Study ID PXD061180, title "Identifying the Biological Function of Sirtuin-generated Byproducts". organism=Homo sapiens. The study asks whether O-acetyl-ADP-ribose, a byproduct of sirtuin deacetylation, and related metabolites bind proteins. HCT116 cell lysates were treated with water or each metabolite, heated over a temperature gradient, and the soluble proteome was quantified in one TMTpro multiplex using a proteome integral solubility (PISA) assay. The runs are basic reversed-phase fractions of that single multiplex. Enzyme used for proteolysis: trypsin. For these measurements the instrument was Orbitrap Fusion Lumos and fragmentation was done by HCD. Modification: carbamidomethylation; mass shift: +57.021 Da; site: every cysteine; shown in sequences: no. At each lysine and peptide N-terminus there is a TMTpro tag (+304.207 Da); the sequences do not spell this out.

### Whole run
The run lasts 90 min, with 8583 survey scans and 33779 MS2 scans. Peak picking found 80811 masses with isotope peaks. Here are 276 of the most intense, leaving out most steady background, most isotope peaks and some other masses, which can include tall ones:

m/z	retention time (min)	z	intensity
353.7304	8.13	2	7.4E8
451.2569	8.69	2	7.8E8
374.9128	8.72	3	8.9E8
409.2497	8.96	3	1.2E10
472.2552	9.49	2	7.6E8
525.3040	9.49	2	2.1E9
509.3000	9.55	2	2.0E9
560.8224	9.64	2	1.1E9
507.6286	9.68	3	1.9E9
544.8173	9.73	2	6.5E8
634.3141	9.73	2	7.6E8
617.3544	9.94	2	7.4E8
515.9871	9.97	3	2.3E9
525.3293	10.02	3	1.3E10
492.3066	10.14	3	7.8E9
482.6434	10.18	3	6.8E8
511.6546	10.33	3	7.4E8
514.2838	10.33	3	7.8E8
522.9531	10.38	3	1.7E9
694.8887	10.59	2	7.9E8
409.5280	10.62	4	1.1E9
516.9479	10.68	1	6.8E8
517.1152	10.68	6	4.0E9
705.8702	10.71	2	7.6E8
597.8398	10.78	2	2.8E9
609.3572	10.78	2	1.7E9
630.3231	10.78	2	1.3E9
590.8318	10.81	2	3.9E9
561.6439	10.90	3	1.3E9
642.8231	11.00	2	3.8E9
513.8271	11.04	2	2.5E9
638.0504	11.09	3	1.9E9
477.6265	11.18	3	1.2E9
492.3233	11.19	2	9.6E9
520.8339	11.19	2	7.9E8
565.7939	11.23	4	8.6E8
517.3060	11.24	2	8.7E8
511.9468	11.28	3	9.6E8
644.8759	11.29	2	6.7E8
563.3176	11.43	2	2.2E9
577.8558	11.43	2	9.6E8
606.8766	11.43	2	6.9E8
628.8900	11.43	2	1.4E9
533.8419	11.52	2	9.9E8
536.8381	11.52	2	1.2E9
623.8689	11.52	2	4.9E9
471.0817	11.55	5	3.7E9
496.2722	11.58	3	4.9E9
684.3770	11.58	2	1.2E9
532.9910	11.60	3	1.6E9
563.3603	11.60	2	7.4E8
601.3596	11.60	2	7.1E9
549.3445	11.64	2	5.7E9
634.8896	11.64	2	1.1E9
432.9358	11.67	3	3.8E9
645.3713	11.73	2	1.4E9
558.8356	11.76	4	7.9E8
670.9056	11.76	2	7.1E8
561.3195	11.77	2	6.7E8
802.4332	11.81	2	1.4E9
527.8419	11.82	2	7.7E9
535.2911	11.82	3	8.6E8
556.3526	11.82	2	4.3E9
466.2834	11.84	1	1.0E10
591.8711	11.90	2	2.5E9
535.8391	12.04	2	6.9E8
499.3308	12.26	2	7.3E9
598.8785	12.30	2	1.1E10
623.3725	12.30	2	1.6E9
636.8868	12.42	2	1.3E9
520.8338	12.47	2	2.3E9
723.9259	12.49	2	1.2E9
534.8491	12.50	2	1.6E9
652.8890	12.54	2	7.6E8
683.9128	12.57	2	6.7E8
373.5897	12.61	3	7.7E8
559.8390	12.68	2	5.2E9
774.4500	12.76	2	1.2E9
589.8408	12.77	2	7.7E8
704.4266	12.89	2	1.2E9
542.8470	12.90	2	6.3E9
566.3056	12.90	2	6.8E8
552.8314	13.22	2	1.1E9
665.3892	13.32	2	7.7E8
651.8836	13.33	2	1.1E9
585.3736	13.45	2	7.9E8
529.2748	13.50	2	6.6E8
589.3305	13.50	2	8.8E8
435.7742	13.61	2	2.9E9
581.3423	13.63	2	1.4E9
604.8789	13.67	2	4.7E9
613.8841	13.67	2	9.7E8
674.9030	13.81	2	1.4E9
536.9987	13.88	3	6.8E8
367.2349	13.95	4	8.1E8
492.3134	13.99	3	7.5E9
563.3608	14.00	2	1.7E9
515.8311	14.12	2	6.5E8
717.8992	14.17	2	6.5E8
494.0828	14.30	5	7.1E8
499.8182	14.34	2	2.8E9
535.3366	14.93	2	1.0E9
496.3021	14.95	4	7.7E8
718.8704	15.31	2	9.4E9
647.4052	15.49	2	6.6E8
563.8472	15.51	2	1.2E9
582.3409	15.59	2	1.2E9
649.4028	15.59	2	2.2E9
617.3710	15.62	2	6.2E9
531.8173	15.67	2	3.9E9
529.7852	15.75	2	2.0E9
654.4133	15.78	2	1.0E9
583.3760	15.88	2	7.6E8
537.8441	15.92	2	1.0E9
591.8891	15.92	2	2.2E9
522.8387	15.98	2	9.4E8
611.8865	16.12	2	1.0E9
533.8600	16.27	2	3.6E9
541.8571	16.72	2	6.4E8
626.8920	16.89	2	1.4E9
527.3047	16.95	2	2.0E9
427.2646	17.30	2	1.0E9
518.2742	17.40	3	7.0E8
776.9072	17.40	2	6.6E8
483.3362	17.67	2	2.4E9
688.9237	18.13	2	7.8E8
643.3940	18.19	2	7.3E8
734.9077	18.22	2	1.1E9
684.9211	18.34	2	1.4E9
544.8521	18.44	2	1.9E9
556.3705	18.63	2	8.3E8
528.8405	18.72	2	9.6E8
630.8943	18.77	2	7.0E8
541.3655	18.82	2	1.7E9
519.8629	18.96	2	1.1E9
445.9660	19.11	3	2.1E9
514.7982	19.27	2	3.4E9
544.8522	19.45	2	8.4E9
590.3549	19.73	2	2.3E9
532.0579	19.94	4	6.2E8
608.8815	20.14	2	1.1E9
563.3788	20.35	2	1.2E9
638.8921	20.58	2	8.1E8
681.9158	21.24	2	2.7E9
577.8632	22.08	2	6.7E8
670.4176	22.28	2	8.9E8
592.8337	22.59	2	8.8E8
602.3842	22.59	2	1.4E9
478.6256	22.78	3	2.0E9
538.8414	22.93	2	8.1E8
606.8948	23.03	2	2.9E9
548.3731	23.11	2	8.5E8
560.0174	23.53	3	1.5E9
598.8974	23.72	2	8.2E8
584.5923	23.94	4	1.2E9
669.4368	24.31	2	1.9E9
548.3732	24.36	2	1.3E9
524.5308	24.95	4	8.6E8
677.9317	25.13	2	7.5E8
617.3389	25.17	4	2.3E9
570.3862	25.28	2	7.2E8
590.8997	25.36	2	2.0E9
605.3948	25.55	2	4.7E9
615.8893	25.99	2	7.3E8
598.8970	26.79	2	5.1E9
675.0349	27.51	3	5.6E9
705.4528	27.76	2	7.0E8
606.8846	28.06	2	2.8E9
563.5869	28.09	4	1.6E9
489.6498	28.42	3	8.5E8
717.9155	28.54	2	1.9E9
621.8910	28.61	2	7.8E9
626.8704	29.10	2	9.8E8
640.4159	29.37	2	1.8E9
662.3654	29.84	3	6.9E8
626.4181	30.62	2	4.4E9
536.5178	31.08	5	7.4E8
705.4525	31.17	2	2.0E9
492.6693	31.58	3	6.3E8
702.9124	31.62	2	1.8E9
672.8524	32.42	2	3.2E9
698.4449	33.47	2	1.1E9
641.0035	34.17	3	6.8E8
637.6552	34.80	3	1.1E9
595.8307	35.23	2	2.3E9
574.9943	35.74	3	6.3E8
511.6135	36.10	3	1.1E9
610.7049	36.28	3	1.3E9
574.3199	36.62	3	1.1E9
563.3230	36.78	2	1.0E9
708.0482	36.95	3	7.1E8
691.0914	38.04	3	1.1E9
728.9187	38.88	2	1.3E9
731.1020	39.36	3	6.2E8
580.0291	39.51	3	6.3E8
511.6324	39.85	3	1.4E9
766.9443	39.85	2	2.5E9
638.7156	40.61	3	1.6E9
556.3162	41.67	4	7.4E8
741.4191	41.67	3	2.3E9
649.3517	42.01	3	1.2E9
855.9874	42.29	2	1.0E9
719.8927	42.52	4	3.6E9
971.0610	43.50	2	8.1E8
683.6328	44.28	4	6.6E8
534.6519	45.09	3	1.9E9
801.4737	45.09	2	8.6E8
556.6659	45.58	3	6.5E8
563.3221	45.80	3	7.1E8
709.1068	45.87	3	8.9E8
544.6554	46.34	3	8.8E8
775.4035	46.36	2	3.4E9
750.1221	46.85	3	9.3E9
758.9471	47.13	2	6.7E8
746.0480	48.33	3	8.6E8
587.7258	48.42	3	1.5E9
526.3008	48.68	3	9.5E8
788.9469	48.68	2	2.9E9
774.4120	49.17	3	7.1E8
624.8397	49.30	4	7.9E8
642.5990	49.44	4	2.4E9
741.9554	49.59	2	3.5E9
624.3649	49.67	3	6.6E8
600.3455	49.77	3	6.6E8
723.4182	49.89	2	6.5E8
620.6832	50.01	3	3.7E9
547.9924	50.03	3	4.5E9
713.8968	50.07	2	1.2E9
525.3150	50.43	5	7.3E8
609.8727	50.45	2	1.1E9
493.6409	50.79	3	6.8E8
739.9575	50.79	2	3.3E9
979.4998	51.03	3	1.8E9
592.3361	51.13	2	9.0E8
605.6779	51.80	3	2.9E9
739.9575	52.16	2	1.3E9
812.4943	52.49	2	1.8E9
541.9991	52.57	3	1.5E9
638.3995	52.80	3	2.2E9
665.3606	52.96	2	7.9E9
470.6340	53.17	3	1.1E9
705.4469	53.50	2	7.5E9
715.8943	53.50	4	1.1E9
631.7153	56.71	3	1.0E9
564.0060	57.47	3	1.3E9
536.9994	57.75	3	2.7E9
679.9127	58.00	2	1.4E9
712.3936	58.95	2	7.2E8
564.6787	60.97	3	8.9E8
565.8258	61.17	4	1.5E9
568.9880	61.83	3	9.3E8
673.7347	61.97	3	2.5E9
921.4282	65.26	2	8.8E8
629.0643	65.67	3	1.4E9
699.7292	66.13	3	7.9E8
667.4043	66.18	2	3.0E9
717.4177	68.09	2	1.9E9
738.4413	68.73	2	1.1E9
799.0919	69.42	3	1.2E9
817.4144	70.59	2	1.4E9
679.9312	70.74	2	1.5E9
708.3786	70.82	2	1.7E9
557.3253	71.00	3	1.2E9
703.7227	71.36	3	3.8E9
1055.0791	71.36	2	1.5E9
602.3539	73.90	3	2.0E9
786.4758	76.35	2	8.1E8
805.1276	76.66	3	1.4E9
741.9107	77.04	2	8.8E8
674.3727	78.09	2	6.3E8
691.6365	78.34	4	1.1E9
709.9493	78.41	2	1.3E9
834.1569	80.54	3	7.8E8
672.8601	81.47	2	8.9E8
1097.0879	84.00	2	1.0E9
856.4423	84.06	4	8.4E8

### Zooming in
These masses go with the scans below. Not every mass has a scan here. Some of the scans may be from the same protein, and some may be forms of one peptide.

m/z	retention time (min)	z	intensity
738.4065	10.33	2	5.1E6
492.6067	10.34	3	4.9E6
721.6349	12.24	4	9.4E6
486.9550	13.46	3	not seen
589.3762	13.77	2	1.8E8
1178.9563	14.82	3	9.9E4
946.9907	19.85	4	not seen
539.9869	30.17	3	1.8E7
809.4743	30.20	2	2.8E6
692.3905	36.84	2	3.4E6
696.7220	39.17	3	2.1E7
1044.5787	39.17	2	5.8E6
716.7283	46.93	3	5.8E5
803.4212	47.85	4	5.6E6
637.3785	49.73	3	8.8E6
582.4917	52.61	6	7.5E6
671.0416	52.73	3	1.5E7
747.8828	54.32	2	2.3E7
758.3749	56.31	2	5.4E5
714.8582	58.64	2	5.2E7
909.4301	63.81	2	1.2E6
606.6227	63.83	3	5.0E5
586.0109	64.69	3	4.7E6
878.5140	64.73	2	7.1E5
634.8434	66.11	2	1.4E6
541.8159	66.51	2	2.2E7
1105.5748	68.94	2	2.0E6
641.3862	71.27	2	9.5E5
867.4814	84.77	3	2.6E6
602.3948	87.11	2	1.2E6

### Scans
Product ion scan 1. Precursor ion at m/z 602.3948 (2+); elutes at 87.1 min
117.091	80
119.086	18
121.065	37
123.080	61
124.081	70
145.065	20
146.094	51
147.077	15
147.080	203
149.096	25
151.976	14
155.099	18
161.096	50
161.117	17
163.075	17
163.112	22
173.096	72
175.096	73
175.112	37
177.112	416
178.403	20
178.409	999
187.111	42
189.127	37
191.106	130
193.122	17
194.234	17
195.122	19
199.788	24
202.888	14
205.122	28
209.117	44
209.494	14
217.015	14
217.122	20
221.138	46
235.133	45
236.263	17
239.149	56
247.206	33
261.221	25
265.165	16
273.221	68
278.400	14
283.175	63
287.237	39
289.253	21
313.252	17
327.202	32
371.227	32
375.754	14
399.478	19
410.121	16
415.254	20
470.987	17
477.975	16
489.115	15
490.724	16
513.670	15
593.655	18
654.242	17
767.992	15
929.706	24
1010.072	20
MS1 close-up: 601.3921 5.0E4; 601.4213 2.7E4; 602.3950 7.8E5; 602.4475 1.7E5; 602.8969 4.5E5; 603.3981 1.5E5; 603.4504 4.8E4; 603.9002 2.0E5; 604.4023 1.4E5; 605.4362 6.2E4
Possible sequences: unidentified

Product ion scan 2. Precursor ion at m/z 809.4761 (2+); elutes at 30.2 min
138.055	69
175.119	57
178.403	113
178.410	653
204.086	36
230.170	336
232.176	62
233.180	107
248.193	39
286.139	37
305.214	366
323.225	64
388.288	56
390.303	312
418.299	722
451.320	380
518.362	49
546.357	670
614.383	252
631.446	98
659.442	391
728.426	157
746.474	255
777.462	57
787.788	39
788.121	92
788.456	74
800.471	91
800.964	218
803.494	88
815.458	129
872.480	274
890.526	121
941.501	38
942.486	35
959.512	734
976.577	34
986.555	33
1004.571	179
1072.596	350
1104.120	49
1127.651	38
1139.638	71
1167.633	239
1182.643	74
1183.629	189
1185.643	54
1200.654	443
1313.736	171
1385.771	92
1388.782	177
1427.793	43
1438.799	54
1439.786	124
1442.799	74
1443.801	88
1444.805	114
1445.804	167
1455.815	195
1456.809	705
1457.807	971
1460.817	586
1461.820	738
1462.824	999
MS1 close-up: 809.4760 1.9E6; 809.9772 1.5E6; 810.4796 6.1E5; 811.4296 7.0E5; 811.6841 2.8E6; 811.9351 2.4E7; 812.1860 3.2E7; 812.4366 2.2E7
Possible sequences: {"IQISGSNYK": 0.99}
Protein: E3 ubiquitin-protein ligase XIAP (XIAP, P98170)
What each peak is: 305.214 (intact tag), 390.303 (a1), 418.299 (b1), 451.320 (y1), 518.362 (a2), 546.357 (b2), 614.383 (y2), 631.446 (a3), 659.442 (b3), 728.426 (y3), 746.474 (b4), 800.471 (p-H2O++), 800.964 (p-NH3++), 803.494 (b5), 815.458 (y4), 872.480 (y5), 890.526 (b6), 941.501 (y6-H2O), 942.486 (y6-NH3), 959.512 (y6), 976.577 (a7), 986.555 (b7-H2O), 1004.571 (b7), 1072.596 (y7), 1139.638 (a8), 1167.633 (b8), 1182.643 (y8-H2O), 1183.629 (y8-NH3), 1200.654 (y8)

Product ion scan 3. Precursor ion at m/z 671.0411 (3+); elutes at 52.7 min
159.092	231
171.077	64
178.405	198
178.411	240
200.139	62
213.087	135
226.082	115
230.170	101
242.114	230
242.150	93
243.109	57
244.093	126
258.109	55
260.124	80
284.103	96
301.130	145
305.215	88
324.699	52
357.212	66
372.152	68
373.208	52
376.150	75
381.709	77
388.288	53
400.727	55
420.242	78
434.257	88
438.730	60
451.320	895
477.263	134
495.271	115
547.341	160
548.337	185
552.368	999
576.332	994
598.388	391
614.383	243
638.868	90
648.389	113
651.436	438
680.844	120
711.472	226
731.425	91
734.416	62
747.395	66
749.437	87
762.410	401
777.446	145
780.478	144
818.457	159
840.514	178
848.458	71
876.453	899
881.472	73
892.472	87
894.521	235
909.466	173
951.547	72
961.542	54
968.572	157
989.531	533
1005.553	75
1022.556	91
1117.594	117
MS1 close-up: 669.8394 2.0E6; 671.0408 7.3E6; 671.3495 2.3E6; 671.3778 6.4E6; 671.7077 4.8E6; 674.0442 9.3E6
Possible sequences: {"DGVWNLQNEVTK": 0.99}
Protein: Pre-mRNA-processing-splicing factor 8 (PRPF8, Q6P2Q9)
What each peak is: 159.092 (immonium W), 226.082 (int(NE-H2O)), 242.150 (int(LQ)), 243.109 (int(QN)), 244.093 (int(NE)), 301.130 (int(WN)), 305.215 (intact tag), 372.152 (int(QNE)), 420.242 (b1), 451.320 (y1), 477.263 (b2), 548.337 (a3), 552.368 (y2), 576.332 (b3), 651.436 (y3), 734.416 (a4), 762.410 (b4), 780.478 (y4), 848.458 (a5), 876.453 (b5), 894.521 (y5), 961.542 (a6), 989.531 (b6), 1005.553 (y6-NH3), 1117.594 (b7)

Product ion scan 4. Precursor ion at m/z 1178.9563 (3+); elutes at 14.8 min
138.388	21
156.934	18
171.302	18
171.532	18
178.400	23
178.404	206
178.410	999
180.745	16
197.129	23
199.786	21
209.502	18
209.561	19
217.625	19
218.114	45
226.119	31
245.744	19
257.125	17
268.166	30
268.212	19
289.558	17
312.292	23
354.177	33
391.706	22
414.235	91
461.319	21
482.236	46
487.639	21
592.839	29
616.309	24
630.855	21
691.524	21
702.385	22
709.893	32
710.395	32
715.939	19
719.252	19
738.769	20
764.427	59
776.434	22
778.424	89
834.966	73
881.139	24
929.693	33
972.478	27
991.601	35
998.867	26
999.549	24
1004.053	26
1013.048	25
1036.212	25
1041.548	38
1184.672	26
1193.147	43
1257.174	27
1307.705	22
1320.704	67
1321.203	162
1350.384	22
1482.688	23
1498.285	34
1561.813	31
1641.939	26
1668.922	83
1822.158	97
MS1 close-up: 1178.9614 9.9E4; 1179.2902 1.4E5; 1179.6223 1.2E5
Possible sequences: {"RPLEQQQPHHIPTSAPVYQQPQQQPVAQ": 0.90}
Protein: LIM and SH3 domain protein 1 (LASP1, Q14847)
What each peak is: 218.114 (y2), 414.235 (y4), 461.319 (b1), 592.839 (b7++), 709.893 (b9++), 710.395 (b9++ M+1), 778.424 (b10++), 834.966 (b11++), 1004.053 (b15-H2O++), 1013.048 (b15++), 1184.672 (b7), 1320.704 (b20++), 1321.203 (b20++ M+1), 1668.922 (b11)

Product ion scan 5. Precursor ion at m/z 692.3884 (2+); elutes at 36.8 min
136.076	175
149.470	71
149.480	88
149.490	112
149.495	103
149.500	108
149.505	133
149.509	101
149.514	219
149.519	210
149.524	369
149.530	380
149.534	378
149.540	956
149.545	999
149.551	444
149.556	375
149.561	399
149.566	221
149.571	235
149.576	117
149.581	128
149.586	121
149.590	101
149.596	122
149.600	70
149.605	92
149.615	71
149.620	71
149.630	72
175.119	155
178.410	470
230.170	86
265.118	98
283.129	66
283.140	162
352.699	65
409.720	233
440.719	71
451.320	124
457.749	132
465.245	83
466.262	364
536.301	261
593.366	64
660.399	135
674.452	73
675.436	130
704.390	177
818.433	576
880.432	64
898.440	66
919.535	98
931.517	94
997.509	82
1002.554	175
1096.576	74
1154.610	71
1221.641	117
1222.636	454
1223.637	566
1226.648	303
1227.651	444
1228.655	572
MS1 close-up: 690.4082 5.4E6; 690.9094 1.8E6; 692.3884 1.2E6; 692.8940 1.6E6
Possible sequences: {"CFAQSVVLR": 0.90}
Protein: Protein misato homolog 1 (MSTO1, Q9BUK6)
What each peak is: 175.119 (y1), 465.245 (b1), 880.432 (b5-H2O), 898.440 (b5), 919.535 (y8), 997.509 (b6), 1096.576 (b7)

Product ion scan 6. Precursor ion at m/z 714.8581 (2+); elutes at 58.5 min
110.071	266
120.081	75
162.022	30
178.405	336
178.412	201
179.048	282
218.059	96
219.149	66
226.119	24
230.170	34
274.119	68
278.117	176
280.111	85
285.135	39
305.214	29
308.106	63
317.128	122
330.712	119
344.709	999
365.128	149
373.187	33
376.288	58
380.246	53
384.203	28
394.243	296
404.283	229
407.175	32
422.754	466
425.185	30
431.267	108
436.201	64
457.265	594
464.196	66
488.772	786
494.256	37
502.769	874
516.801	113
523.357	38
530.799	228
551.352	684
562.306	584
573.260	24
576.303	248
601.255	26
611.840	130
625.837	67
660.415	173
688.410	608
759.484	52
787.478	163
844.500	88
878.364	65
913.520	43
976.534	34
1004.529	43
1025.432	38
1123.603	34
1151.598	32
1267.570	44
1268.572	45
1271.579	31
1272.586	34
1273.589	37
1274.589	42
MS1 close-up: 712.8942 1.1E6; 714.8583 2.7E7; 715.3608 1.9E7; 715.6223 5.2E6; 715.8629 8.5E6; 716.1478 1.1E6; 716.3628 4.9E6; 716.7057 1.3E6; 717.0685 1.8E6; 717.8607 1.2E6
Possible sequences: {"VFHVGCFVC": 0.99}
Protein: Thyroid receptor-interacting protein 6 (TRIP6, Q15654)
What each peak is: 110.071 (immonium H), 120.081 (immonium F), 179.048 (y1), 218.059 (int(GC)), 278.117 (y2), 280.111 (int(CF-CO)), 285.135 (int(FH)), 305.214 (intact tag), 308.106 (int(CF)), 317.128 (int(VGC)), 365.128 (int(GCF)), 376.288 (a1), 384.203 (int(FHV)), 394.243 (b4++), 404.283 (b1), 407.175 (y3-H2O), 422.754 (b5++), 425.185 (y3), 464.196 (int(VGCF)), 502.769 (b6++), 523.357 (a2), 551.352 (b2), 576.303 (b7++), 625.837 (b8++), 660.415 (a3), 688.410 (b3), 759.484 (a4), 787.478 (b4), 844.500 (b5), 878.364 (y7), 976.534 (a6), 1004.529 (b6), 1025.432 (y8), 1123.603 (a7), 1151.598 (b7)

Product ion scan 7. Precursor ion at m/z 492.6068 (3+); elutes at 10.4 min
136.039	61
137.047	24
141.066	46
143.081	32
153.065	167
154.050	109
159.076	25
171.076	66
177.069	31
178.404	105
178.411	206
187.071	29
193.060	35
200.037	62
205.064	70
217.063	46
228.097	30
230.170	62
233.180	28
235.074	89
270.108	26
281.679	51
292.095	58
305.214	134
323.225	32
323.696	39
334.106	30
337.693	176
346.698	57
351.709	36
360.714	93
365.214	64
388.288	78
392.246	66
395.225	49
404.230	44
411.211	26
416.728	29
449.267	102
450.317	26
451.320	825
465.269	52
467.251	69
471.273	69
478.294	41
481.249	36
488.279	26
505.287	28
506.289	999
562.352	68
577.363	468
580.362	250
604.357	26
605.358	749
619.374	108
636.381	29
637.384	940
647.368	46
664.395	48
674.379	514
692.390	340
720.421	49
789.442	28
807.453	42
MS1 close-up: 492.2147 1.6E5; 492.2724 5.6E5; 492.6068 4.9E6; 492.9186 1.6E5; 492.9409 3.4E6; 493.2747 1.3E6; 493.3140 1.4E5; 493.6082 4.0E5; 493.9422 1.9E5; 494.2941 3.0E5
Possible sequences: {"SGGVSM[Oxidation]GEK": 0.99}
Protein: Gephyrin (GPHN, Q9NQX3)
What each peak is: 159.076 (int(GE-CO)), 177.069 (int(M[Oxidation]G-CO)), 187.071 (int(GE)), 205.064 (int(M[Oxidation]G)), 217.063 (int(SM[Oxidation]-H2O)), 235.074 (int(SM[Oxidation])), 281.679 (y2-H2O++), 292.095 (int(SM[Oxidation]G)), 305.214 (intact tag), 334.106 (int(M[Oxidation]GE)), 392.246 (b1), 449.267 (b2), 451.320 (y1), 471.273 (p-CH4SO+++), 478.294 (a3), 488.279 (b3-H2O), 506.289 (b3), 562.352 (y2-H2O), 577.363 (a4), 580.362 (y2), 605.358 (b4), 619.374 (y3-H2O), 637.384 (y3), 664.395 (a5), 674.379 (b5-H2O), 692.390 (b5), 720.421 (y4-CH4SO), 807.453 (y5-CH4SO)

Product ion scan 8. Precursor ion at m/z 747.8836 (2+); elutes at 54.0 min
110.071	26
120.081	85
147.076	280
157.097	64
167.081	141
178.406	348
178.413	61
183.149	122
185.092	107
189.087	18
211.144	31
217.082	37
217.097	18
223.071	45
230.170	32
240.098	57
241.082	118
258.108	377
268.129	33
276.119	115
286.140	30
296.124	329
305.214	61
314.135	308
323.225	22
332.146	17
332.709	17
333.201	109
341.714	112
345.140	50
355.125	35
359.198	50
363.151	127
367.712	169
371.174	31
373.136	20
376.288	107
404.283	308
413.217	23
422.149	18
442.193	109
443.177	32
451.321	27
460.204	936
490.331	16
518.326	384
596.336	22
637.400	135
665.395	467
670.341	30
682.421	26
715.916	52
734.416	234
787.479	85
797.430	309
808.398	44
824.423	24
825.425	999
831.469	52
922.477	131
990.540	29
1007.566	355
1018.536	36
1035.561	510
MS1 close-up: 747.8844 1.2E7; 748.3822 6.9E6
Possible sequences: {"VNFCPLPSEQ": 0.99}
Protein: Thyroid receptor-interacting protein 6 (TRIP6, Q15654)
What each peak is: 120.081 (immonium F), 147.076 (y1), 157.097 (int(PS-CO)), 167.081 (int(PS-H2O)), 183.149 (int(PL-CO)), 185.092 (int(PS)), 189.087 (int(SE-CO)), 211.144 (int(PL)), 217.082 (int(SE)), 258.108 (y2-H2O), 276.119 (y2), 296.124 (int(PSE-H2O)), 305.214 (intact tag), 314.135 (int(PSE)), 345.140 (y3-H2O), 363.151 (y3), 371.174 (int(CPL)), 376.288 (a1), 404.283 (b1), 422.149 (int(NFC)), 442.193 (y4-H2O), 443.177 (y4-NH3), 460.204 (y4), 490.331 (a2), 518.326 (b2), 637.400 (a3), 665.395 (b3), 670.341 (y6), 797.430 (a4), 808.398 (b4-NH3), 825.425 (b4), 922.477 (b5), 1007.566 (a6), 1018.536 (b6-NH3), 1035.561 (b6)

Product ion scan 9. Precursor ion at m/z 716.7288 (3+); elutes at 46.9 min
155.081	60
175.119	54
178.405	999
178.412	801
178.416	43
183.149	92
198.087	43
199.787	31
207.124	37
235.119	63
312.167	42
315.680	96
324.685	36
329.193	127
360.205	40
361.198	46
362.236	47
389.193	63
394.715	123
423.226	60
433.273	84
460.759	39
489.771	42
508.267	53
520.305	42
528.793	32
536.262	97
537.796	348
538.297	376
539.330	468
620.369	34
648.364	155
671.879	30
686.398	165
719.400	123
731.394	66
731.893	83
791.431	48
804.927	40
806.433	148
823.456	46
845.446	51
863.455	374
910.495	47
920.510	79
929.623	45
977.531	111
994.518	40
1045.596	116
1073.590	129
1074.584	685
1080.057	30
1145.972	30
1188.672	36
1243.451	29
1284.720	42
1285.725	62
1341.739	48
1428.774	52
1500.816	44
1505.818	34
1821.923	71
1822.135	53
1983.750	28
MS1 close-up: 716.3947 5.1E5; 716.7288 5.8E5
Possible sequences: {"GASQASGPLPGPHFPLPGR at M+1": 0.99}
Protein: Thyroid receptor-interacting protein 6 (TRIP6, Q15654)
What each peak is: 155.081 (int(GP)), 175.119 (y1), 207.124 (int(PH-CO)), 235.119 (int(PH)), 312.167 (y3-NH3), 329.193 (y3), 362.236 (b1), 389.193 (int(PGPH)), 433.273 (b2), 460.759 (y8++), 520.305 (b3), 536.262 (int(PGPHF)), 537.796 (y10++), 538.297 (y10++ M+1), 539.330 (y5), 620.369 (a4), 648.364 (b4), 686.398 (y6), 719.400 (b5), 731.394 (b13++), 731.893 (b13++ M+1), 804.927 (b14++), 806.433 (b6), 823.456 (y7), 845.446 (b7-H2O), 863.455 (b7), 920.510 (y8), 977.531 (y9), 1045.596 (a9), 1073.590 (b9), 1074.584 (y10), 1284.720 (y12), 1285.725 (y12 M+1), 1341.739 (y13), 1428.774 (y14)

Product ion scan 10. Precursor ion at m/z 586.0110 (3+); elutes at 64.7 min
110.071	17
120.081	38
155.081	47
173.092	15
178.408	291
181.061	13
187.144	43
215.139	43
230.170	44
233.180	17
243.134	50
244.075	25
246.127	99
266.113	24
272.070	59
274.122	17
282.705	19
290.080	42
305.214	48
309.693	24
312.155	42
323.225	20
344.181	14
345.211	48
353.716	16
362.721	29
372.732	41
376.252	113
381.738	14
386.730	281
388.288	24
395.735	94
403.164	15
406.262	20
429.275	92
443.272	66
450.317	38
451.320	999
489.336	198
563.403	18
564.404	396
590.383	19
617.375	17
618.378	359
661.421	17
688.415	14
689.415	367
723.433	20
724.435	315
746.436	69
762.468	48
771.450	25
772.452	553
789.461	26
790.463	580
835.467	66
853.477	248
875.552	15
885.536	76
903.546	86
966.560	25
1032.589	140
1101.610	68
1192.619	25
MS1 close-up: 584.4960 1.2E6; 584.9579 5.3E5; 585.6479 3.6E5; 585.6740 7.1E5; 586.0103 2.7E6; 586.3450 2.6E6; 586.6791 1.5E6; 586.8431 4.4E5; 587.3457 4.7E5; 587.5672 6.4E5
Possible sequences: {"ALEATIECIK": 0.99}
Protein: Talin-2 (TLN2, Q9Y4G6)
What each peak is: 155.081 (int(AT-H2O)), 173.092 (int(AT)), 187.144 (int(TI-CO)), 215.139 (int(TI)), 243.134 (int(LE)), 246.127 (int(CI-CO)), 272.070 (int(EC-H2O)), 274.122 (int(CI)), 282.705 (y2++), 290.080 (int(EC)), 305.214 (intact tag), 344.181 (int(TIE)), 362.721 (y3++), 376.252 (b1), 403.164 (int(IEC)), 451.320 (y1), 489.336 (b2), 564.404 (y2), 590.383 (a3), 618.378 (b3), 661.421 (a4), 689.415 (b4), 724.435 (y3), 762.468 (a5), 772.452 (b5-H2O), 790.463 (b5), 835.467 (y4-H2O), 853.477 (y4), 875.552 (a6), 885.536 (b6-H2O), 903.546 (b6), 966.560 (y5), 1032.589 (b7), 1192.619 (b8)

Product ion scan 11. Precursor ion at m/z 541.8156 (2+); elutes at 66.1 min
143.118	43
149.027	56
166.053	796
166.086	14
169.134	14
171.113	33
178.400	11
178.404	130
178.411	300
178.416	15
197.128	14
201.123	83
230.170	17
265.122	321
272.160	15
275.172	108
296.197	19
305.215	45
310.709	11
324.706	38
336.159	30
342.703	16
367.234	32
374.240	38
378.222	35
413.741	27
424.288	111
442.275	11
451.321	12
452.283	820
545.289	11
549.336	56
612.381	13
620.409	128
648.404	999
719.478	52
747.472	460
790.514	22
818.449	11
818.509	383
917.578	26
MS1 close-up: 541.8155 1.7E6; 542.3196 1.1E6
Possible sequences: {"FPVVAVM[Oxidation]": 0.99}
Protein: Gephyrin (GPHN, Q9NQX3)
What each peak is: 143.118 (int(VA-CO)), 166.053 (y1), 169.134 (int(PV-CO)), 171.113 (int(VA)), 197.128 (int(PV)), 201.123 (y2-CH4SO), 265.122 (y2), 272.160 (y3-CH4SO), 296.197 (int(PVV)), 305.215 (intact tag), 336.159 (y3), 367.234 (int(PVVA)), 424.288 (a1), 452.283 (b1), 549.336 (b2), 620.409 (a3), 648.404 (b3), 719.478 (a4), 747.472 (b4), 790.514 (a5), 818.509 (b5), 917.578 (b6)

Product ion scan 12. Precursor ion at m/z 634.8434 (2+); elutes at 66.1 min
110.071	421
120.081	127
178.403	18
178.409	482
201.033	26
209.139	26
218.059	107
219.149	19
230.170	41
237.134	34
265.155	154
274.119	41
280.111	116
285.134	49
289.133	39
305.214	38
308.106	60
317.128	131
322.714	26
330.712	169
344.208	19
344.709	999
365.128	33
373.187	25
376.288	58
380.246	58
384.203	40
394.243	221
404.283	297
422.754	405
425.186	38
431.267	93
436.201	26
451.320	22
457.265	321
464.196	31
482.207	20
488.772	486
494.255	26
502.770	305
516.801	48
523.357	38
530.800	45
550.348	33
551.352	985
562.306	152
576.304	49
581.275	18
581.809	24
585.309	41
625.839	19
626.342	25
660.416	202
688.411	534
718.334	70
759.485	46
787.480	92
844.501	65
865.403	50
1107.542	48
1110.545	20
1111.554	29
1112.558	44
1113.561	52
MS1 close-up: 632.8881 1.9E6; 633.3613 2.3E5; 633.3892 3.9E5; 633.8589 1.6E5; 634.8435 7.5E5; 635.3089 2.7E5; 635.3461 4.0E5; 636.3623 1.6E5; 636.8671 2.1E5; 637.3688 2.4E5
Against scan 6, the neutral mass is about 160.03 Da lighter. Shared peaks include that scan's b2, b3, b4, b4++, b5, b5++, b6++ and b7++. Shifted by that mass: that scan's y3 to 265.155 (y2 here), y7 to 718.334 (y6 here), y8 to 865.403 (y7 here).
Possible sequences: {"VFHVGCFV": 0.99}
Protein: Thyroid receptor-interacting protein 6 (TRIP6, Q15654)
What each peak is: 110.071 (immonium H), 120.081 (immonium F), 209.139 (int(HV-CO)), 218.059 (int(GC)), 237.134 (int(HV)), 265.155 (y2), 280.111 (int(CF-CO)), 285.134 (int(FH)), 305.214 (intact tag), 308.106 (int(CF)), 317.128 (int(VGC)), 365.128 (int(GCF)), 376.288 (a1), 384.203 (int(FHV)), 394.243 (b4++), 404.283 (b1), 422.754 (b5++), 425.186 (y3), 464.196 (y4-H2O), 482.207 (y4), 502.770 (b6++), 523.357 (a2), 551.352 (b2), 576.304 (b7++), 581.275 (y5), 625.839 (p-H2O++), 626.342 (p-H2O++ M+1), 660.416 (a3), 688.411 (b3), 718.334 (y6), 759.485 (a4), 787.480 (b4), 844.501 (b5), 865.403 (y7)

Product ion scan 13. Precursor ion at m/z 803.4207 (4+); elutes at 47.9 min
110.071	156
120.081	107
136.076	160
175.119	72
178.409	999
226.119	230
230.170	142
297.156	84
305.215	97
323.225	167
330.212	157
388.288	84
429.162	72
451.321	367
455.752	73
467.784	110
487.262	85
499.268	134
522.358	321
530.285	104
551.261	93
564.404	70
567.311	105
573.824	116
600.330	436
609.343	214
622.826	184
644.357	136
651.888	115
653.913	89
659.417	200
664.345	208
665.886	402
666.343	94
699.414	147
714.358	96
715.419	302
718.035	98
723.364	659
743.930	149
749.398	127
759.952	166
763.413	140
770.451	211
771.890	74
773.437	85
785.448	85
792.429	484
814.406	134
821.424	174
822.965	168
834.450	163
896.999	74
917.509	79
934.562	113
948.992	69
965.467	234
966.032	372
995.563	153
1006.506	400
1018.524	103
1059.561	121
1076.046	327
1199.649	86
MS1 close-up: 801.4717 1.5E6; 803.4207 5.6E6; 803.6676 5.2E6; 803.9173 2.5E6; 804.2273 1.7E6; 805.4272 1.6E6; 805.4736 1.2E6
Possible sequences: {"CGGGLTDWKPSEDPWEQHAK": 0.90}
Protein: E3 ubiquitin-protein ligase XIAP (XIAP, P98170)
What each peak is: 110.071 (immonium H), 305.215 (intact tag), 330.212 (y3++), 429.162 (int(PSED)), 451.321 (y1), 522.358 (y2), 600.330 (y7++), 659.417 (y3), 749.398 (b5), 770.451 (y4-NH3), 792.429 (b9++), 814.406 (y11++), 821.424 (y15+++), 948.992 (b12++), 965.467 (b7), 1006.506 (b13++), 1199.649 (y7)

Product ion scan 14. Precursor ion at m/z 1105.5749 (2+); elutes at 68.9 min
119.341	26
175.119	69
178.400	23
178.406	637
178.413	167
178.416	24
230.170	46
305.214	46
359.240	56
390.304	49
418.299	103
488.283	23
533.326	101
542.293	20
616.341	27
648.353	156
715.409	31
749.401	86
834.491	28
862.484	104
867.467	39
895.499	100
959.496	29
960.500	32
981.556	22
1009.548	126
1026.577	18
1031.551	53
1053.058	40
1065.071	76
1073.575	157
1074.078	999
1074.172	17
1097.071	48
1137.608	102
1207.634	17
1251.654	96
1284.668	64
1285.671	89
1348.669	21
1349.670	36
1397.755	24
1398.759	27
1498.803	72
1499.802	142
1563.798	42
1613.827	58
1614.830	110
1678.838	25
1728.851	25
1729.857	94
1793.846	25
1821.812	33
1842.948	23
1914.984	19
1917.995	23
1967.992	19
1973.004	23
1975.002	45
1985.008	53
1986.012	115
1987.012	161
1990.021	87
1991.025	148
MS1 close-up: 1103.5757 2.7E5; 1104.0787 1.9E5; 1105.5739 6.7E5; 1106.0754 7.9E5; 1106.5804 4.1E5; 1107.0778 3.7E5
Possible sequences: {"IDDTIFQNPM[Oxidation]VQEAIR": 0.99}
Protein: E3 ubiquitin-protein ligase XIAP (XIAP, P98170)
What each peak is: 175.119 (y1), 305.214 (intact tag), 359.240 (y3), 390.304 (a1), 418.299 (b1), 488.283 (y4), 533.326 (b2), 616.341 (y5), 648.353 (b3), 715.409 (y6), 749.401 (b4), 834.491 (a5), 862.484 (b5), 895.499 (y8-CH4SO), 959.496 (y8), 960.500 (y8 M+1), 981.556 (a6), 1009.548 (b6), 1073.575 (p-CH4SO++), 1097.071 (p-NH3++), 1137.608 (b7), 1251.654 (b8), 1284.668 (y11-CH4SO), 1285.671 (y11-CH4SO M+1), 1348.669 (y11), 1397.755 (y12-CH4SO), 1398.759 (y12-CH4SO M+1), 1498.803 (y13-CH4SO), 1613.827 (y14-CH4SO), 1614.830 (y14-CH4SO M+1), 1728.851 (y15-CH4SO)

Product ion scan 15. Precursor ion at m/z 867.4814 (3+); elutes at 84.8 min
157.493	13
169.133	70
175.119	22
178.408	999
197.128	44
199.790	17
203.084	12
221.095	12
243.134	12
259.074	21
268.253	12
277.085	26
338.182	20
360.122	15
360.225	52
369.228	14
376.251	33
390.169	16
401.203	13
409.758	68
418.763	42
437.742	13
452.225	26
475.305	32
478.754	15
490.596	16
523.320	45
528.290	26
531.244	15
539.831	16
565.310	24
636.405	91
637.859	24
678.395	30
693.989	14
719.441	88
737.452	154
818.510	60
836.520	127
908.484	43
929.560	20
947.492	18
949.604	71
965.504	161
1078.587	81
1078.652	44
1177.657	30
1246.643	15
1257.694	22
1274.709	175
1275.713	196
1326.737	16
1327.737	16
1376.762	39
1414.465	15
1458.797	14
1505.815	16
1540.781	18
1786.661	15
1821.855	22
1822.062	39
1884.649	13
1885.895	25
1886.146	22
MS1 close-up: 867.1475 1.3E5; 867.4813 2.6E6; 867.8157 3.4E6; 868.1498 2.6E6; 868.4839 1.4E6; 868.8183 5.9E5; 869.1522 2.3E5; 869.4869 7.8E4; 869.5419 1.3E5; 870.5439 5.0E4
Possible sequences: {"AFITVLEM[Oxidation]TPVLGTEIINYR": 0.99}
Protein: Gephyrin (GPHN, Q9NQX3)
What each peak is: 169.133 (int(PV-CO)), 175.119 (y1), 197.128 (int(PV)), 243.134 (int(LE)), 259.074 (int(EM[Oxidation]-H2O)), 277.085 (int(EM[Oxidation])), 338.182 (y2), 376.251 (b1), 390.169 (int(LEM[Oxidation])), 401.203 (int(LGTE)), 452.225 (y3), 523.320 (b2), 565.310 (y4), 636.405 (b3), 637.859 (y11++), 678.395 (y5), 719.441 (b4-H2O), 737.452 (b4), 818.510 (b5-H2O), 836.520 (b5), 908.484 (y7), 947.492 (y8-H2O), 949.604 (b6), 965.504 (y8), 1078.587 (y9), 1078.652 (b7), 1177.657 (y10), 1257.694 (y11-NH3), 1274.709 (y11), 1275.713 (y11 M+1), 1326.737 (b9), 1327.737 (b9 M+1), 1458.797 (y13-CH4SO)

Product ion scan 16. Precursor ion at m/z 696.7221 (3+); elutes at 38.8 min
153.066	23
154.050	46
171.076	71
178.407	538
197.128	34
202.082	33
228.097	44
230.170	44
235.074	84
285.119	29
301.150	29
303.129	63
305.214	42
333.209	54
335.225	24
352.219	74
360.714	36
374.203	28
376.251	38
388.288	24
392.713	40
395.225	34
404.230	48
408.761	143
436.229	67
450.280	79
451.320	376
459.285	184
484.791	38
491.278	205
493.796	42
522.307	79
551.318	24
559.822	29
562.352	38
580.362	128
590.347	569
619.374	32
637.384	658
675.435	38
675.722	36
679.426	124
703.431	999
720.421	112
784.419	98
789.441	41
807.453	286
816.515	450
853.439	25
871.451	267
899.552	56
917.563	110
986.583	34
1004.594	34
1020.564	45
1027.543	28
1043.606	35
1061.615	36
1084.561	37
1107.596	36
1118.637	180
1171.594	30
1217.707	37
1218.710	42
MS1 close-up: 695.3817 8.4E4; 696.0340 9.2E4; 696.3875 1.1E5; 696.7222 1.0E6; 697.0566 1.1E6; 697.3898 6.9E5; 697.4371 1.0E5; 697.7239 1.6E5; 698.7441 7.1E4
Compared with scan 7, the neutral mass is about 612.35 Da heavier. Shared peaks include scan 7's y1, y2 and y3. Shifted by that mass: that scan's b1 to 1004.594 (b7 here), b2 to 1061.615 (b8 here), b3 to 1118.637 (b9 here), b4 to 1217.707 (b10 here).
Possible sequences: {"ADVIITSGGVSM[Oxidation]GEK": 0.99}
Protein: Gephyrin (GPHN, Q9NQX3)
What each peak is: 202.082 (int(SGG)), 235.074 (int(SM[Oxidation])), 301.150 (int(SGGV)), 303.129 (int(TSGG)), 305.214 (intact tag), 360.714 (y4-CH4SO++), 376.251 (b1), 392.713 (y4++), 404.230 (y5-CH4SO++), 436.229 (y5++), 451.320 (y1), 491.278 (b2), 562.352 (a3), 580.362 (y2), 590.347 (b3), 619.374 (y3-H2O), 637.384 (y3), 675.435 (a4), 703.431 (b4), 720.421 (y4-CH4SO), 784.419 (y4), 807.453 (y5-CH4SO), 816.515 (b5), 853.439 (y5-H2O), 871.451 (y5), 899.552 (b6-H2O), 917.563 (b6), 986.583 (b7-H2O), 1004.594 (b7), 1020.564 (y8-CH4SO), 1027.543 (y7), 1043.606 (b8-H2O), 1061.615 (b8), 1084.561 (y8), 1107.596 (y9-CH4SO), 1118.637 (b9), 1171.594 (y9), 1217.707 (b10), 1218.710 (b10 M+1)

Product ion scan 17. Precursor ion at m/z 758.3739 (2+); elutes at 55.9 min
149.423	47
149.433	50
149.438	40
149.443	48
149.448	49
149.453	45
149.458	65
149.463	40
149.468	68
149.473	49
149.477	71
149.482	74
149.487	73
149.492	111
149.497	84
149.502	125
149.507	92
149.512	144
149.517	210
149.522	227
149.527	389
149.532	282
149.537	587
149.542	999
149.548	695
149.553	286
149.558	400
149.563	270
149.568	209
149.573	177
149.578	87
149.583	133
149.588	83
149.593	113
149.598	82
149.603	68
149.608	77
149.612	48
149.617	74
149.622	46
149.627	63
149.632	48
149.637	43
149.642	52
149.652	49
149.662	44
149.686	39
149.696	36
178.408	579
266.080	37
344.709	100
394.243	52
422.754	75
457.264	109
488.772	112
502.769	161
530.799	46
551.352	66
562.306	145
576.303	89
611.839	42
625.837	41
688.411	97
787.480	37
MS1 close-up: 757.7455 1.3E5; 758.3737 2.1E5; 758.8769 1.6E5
Compared with scan 6, this peptide measures about 87.03 Da heavier. Shared peaks include that scan's b2, b3, b4, b5++, b6++, b7++ and b8++. Moved by the same mass: that scan's y1 to 266.080 (y2 here).
Possible sequences: {"VFHVGCFVCS": 0.80}
Protein: Thyroid receptor-interacting protein 6 (TRIP6, Q15654), if the peptide is right
What each peak is: 266.080 (y2), 422.754 (b5++), 502.769 (b6++), 551.352 (b2), 576.303 (b7++), 625.837 (b8++), 688.411 (b3), 787.480 (b4)

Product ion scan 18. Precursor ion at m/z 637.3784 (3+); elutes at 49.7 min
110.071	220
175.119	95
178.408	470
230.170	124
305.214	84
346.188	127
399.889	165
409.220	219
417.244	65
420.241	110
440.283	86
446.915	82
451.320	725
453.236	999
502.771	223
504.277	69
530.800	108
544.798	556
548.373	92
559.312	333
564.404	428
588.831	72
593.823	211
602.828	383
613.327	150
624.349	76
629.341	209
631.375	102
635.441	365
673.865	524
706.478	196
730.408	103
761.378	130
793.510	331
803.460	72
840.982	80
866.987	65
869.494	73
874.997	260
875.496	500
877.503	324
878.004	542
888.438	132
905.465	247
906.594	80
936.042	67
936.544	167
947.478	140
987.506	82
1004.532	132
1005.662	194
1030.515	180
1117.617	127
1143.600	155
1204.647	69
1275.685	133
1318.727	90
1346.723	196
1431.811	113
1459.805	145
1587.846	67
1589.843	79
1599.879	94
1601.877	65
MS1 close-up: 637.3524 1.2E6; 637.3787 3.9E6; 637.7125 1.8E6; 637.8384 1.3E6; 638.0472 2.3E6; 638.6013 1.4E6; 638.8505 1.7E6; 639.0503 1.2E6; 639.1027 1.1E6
Possible sequences: {"DRDVDVLSAALK": 0.99}
Protein: Mitochondrial potassium channel (CCDC51, Q96ER9)
What each peak is: 305.214 (intact tag), 346.188 (b3++), 420.241 (b1), 451.320 (y1), 453.236 (b5++), 502.771 (b6++), 559.312 (b7++), 564.404 (y2), 593.823 (b8-H2O++), 602.828 (b8++), 629.341 (b9-H2O++), 631.375 (p-H2O+++), 635.441 (y3), 673.865 (b10++), 706.478 (y4), 730.408 (b11++), 793.510 (y5), 888.438 (b5-NH3), 905.465 (b5), 906.594 (y6), 987.506 (b6-NH3), 1004.532 (b6), 1005.662 (y7), 1117.617 (b7), 1204.647 (b8), 1275.685 (b9), 1318.727 (a10), 1346.723 (b10), 1431.811 (a11), 1459.805 (b11)

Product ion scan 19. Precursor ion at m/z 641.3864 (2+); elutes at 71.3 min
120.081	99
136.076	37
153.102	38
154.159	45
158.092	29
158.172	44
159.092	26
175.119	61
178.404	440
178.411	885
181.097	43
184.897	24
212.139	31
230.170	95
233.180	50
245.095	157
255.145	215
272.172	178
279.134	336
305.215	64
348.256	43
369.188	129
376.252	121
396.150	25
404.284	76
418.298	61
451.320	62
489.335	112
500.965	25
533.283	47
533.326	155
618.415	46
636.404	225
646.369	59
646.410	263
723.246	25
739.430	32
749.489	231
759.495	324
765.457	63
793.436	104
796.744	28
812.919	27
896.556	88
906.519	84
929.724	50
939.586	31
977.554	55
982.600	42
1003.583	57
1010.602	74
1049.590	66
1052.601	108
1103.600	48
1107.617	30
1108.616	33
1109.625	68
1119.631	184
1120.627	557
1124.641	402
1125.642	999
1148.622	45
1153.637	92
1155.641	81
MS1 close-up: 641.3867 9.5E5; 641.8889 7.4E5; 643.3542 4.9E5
Possible sequences: {"AIFIFNPR": 0.99}
Protein: Pre-mRNA-processing-splicing factor 8 (PRPF8, Q6P2Q9)
What each peak is: 120.081 (immonium F), 158.092 (y1-NH3), 175.119 (y1), 255.145 (y2-NH3), 272.172 (y2), 305.215 (intact tag), 348.256 (a1), 369.188 (y3-NH3), 376.252 (b1), 489.335 (b2), 533.283 (y4), 636.404 (b3), 646.369 (y5), 749.489 (b4), 793.436 (y6), 896.556 (b5), 906.519 (y7), 982.600 (a6), 1010.602 (b6)

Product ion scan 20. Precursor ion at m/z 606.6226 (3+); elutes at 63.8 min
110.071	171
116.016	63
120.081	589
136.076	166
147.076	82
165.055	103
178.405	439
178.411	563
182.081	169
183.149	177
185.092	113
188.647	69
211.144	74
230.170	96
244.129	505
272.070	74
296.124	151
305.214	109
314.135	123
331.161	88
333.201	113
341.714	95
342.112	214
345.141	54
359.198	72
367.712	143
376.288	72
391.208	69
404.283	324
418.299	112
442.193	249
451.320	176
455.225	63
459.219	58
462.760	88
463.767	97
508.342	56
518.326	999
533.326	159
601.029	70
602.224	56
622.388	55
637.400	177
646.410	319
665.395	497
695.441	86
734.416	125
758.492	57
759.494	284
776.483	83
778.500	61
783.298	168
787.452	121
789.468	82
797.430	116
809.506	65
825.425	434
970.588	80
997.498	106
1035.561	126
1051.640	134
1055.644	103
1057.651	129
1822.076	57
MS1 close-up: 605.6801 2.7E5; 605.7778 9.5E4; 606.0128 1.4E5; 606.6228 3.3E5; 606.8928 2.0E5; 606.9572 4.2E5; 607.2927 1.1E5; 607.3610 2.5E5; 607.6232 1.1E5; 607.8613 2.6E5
Against scan 8, the neutral mass is about 323.09 Da heavier. The peaks in common include that scan's b1, b2, b3, b4 and b6. Moved by the same mass: that scan's y4 to 783.298 (y6 here).
Possible sequences: {"VNFCPLPSEQCY": 0.99}
Protein: Thyroid receptor-interacting protein 6 (TRIP6, Q15654)
What each peak is: 120.081 (immonium F), 136.076 (immonium Y), 182.081 (y1), 296.124 (int(PSE-H2O)), 305.214 (intact tag), 314.135 (int(PSE)), 342.112 (y2), 345.141 (int(SEQ)), 376.288 (a1), 404.283 (b1), 442.193 (int(PSEQ)), 518.326 (b2), 602.224 (int(PSEQC)), 637.400 (a3), 665.395 (b3), 783.298 (y6), 797.430 (a4), 825.425 (b4), 1035.561 (b6)

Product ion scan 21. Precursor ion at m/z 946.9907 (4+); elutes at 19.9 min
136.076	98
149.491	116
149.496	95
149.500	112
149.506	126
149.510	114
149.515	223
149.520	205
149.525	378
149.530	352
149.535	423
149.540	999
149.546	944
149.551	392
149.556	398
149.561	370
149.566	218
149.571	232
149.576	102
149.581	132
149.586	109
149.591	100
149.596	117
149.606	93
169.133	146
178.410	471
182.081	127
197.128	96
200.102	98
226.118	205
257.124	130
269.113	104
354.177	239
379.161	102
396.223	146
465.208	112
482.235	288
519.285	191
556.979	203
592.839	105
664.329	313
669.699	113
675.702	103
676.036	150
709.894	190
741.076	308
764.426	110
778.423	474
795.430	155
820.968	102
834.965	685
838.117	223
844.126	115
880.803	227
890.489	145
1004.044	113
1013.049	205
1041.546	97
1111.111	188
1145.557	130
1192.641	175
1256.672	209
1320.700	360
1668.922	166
Relative to scan 4, the neutral mass is about 250.09 Da heavier. Recurring here: scan 4's b7++, b9++, b10++, b11, b11++, b15++ and b20++. Shifted by that mass: scan 4's y4 to 664.329 (y6 here).
Possible sequences: {"RPLEQQQPHHIPTSAPVYQQPQQQPVAQSY": 0.90}
Protein: LIM and SH3 domain protein 1 (LASP1, Q14847)
What each peak is: 136.076 (immonium Y), 182.081 (y1), 269.113 (y2), 354.177 (int(QQP)), 379.161 (y3-H2O), 396.223 (int(QPVA)), 482.235 (int(QQQP)), 519.285 (b10+++), 556.979 (b11+++), 592.839 (b7++), 664.329 (y6), 675.702 (b15+++), 676.036 (b15+++ M+1), 709.894 (b9++), 741.076 (b17+++), 778.423 (b10++), 795.430 (b18+++), 834.965 (b11++), 838.117 (b19+++), 880.803 (b20+++), 1004.044 (b15-H2O++), 1013.049 (b15++), 1111.111 (b17++), 1145.557 (y10), 1192.641 (b18++), 1256.672 (b19++), 1320.700 (b20++), 1668.922 (b11)

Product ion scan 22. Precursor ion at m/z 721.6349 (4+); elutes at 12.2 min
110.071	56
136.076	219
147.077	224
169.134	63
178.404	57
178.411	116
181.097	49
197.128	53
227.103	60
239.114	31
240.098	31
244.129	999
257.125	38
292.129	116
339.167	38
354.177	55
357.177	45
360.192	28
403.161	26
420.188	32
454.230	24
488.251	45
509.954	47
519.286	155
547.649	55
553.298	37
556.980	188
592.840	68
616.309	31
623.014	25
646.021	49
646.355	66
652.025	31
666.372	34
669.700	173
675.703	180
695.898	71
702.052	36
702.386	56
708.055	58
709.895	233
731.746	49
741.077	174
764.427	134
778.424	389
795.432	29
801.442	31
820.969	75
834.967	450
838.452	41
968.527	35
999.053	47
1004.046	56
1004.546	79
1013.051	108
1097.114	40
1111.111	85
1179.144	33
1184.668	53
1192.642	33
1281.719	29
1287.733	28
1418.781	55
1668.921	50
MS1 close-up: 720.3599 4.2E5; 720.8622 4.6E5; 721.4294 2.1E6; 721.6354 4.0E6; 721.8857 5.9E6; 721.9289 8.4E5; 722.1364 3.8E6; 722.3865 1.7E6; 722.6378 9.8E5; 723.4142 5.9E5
Compared with scan 4, the neutral mass is about 651.34 Da lighter. Shared peaks include scan 4's b7, b7++, b9++, b10++, b11, b11++ and b15++.
Possible sequences: {"RPLEQQQPHHIPTSAPVYQQPQ": 0.99}
Protein: LIM and SH3 domain protein 1 (LASP1, Q14847)
What each peak is: 110.071 (immonium H), 136.076 (immonium Y), 147.077 (y1), 169.134 (int(PV-CO)), 197.128 (int(PV)), 227.103 (y2-NH3), 244.129 (y2), 257.125 (int(QQ)), 292.129 (int(YQ)), 354.177 (y3-H2O), 357.177 (int(PTSA)), 360.192 (int(PVY)), 420.188 (int(YQQ)), 454.230 (int(PTSAP)), 488.251 (int(PVYQ)), 519.286 (b10+++), 553.298 (int(PTSAPV)), 556.980 (b11+++), 592.840 (b7++), 616.309 (int(PVYQQ)), 623.014 (b13+++), 652.025 (b14+++), 675.703 (b15+++), 708.055 (b16+++), 709.895 (b9++), 741.077 (b17+++), 778.424 (b10++), 795.432 (b18+++), 834.967 (b11++), 968.527 (b14-H2O++), 1004.046 (b15-H2O++), 1004.546 (b15-NH3++), 1013.051 (b15++), 1111.111 (b17++), 1184.668 (b7), 1192.642 (b18++), 1281.719 (b8), 1418.781 (b9), 1668.921 (b11)

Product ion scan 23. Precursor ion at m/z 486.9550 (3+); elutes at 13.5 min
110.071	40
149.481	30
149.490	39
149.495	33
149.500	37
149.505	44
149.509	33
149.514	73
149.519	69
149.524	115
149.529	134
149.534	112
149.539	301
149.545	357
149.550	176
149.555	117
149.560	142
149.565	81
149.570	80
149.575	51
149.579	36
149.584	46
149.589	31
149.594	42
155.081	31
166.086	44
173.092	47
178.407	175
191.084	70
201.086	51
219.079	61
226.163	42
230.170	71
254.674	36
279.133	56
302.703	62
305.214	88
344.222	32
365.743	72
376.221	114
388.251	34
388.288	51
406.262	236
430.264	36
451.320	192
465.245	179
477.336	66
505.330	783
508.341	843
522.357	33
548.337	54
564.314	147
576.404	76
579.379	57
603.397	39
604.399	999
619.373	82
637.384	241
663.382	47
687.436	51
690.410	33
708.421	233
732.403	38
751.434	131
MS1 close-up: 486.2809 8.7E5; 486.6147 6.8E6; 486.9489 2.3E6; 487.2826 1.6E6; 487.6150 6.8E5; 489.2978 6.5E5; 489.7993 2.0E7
Possible sequences: {"TVVM[Oxidation]AEGK": 0.99}
Protein: Pleckstrin homology-like domain family A member 1 (PHLDA1, Q8WV24)
What each peak is: 173.092 (int(AE-CO)), 191.084 (int(M[Oxidation]A-CO)), 201.086 (int(AE)), 219.079 (int(M[Oxidation]A)), 226.163 (y1++), 254.674 (y2++), 305.214 (intact tag), 406.262 (b1), 451.320 (y1), 477.336 (a2), 505.330 (b2), 508.341 (y2), 576.404 (a3), 604.399 (b3), 619.373 (y3-H2O), 637.384 (y3), 687.436 (b4-CH4SO), 690.410 (y4-H2O), 708.421 (y4), 751.434 (b4)

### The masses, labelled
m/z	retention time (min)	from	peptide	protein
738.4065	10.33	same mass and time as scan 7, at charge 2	SGGVSM[Oxidation]GEK	GPHN
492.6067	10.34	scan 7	SGGVSM[Oxidation]GEK	GPHN
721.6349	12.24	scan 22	RPLEQQQPHHIPTSAPVYQQPQ	LASP1
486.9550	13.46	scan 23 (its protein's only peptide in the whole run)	TVVM[Oxidation]AEGK	PHLDA1 (rests on one peptide)
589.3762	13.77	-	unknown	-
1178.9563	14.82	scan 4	RPLEQQQPHHIPTSAPVYQQPQQQPVAQ	LASP1
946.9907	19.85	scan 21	RPLEQQQPHHIPTSAPVYQQPQQQPVAQSY	LASP1
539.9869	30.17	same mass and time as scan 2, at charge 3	IQISGSNYK	XIAP
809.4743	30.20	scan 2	IQISGSNYK	XIAP
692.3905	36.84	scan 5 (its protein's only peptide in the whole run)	CFAQSVVLR	MSTO1 (rests on one peptide)
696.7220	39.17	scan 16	ADVIITSGGVSM[Oxidation]GEK	GPHN
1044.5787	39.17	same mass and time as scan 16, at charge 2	ADVIITSGGVSM[Oxidation]GEK	GPHN
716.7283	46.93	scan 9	GASQASGPLPGPHFPLPGR at M+1	TRIP6
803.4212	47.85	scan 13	CGGGLTDWKPSEDPWEQHAK	XIAP
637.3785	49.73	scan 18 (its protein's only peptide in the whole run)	DRDVDVLSAALK	CCDC51 (rests on one peptide)
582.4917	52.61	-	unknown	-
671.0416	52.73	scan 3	DGVWNLQNEVTK	PRPF8
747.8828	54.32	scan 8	VNFCPLPSEQ	TRIP6
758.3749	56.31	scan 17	VFHVGCFVCS (uncertain)	TRIP6, if the peptide is right
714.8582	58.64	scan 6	VFHVGCFVC	TRIP6
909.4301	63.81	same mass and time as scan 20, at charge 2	VNFCPLPSEQCY	TRIP6
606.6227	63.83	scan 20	VNFCPLPSEQCY	TRIP6
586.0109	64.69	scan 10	ALEATIECIK	TLN2
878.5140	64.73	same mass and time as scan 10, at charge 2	ALEATIECIK	TLN2
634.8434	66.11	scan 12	VFHVGCFV	TRIP6
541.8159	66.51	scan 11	FPVVAVM[Oxidation]	GPHN
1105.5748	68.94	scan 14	IDDTIFQNPM[Oxidation]VQEAIR	XIAP
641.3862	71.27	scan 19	AIFIFNPR	PRPF8
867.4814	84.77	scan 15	AFITVLEM[Oxidation]TPVLGTEIINYR	GPHN
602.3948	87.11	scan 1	unknown	-

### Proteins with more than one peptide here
- Scans 2, 13 and 14: 3 peptides of E3 ubiquitin-protein ligase XIAP (XIAP, P98170). These scans cover residues 303-322, 366-381 and 397-405 of its 497 residues.
- Scans 3 and 19: 2 peptides of Pre-mRNA-processing-splicing factor 8 (PRPF8, Q6P2Q9). These scans cover residues 1211-1222 and 1806-1813 of its 2335 residues.
- Scans 4, 21 and 22: 3 peptides of LIM and SH3 domain protein 1 (LASP1, Q14847). These scans cover residues 154-183 of its 261 residues.
- Scans 6, 8, 9, 12 and 20: 5 peptides of Thyroid receptor-interacting protein 6 (TRIP6, Q15654). These scans cover residues 44-55, 187-205 and 299-307 of its 476 residues. Scan 17 may belong here too.
- Scans 7, 11, 15 and 16: 4 peptides of Gephyrin (GPHN, Q9NQX3). These scans cover residues 329-348, 498-504 and 565-579 of its 736 residues.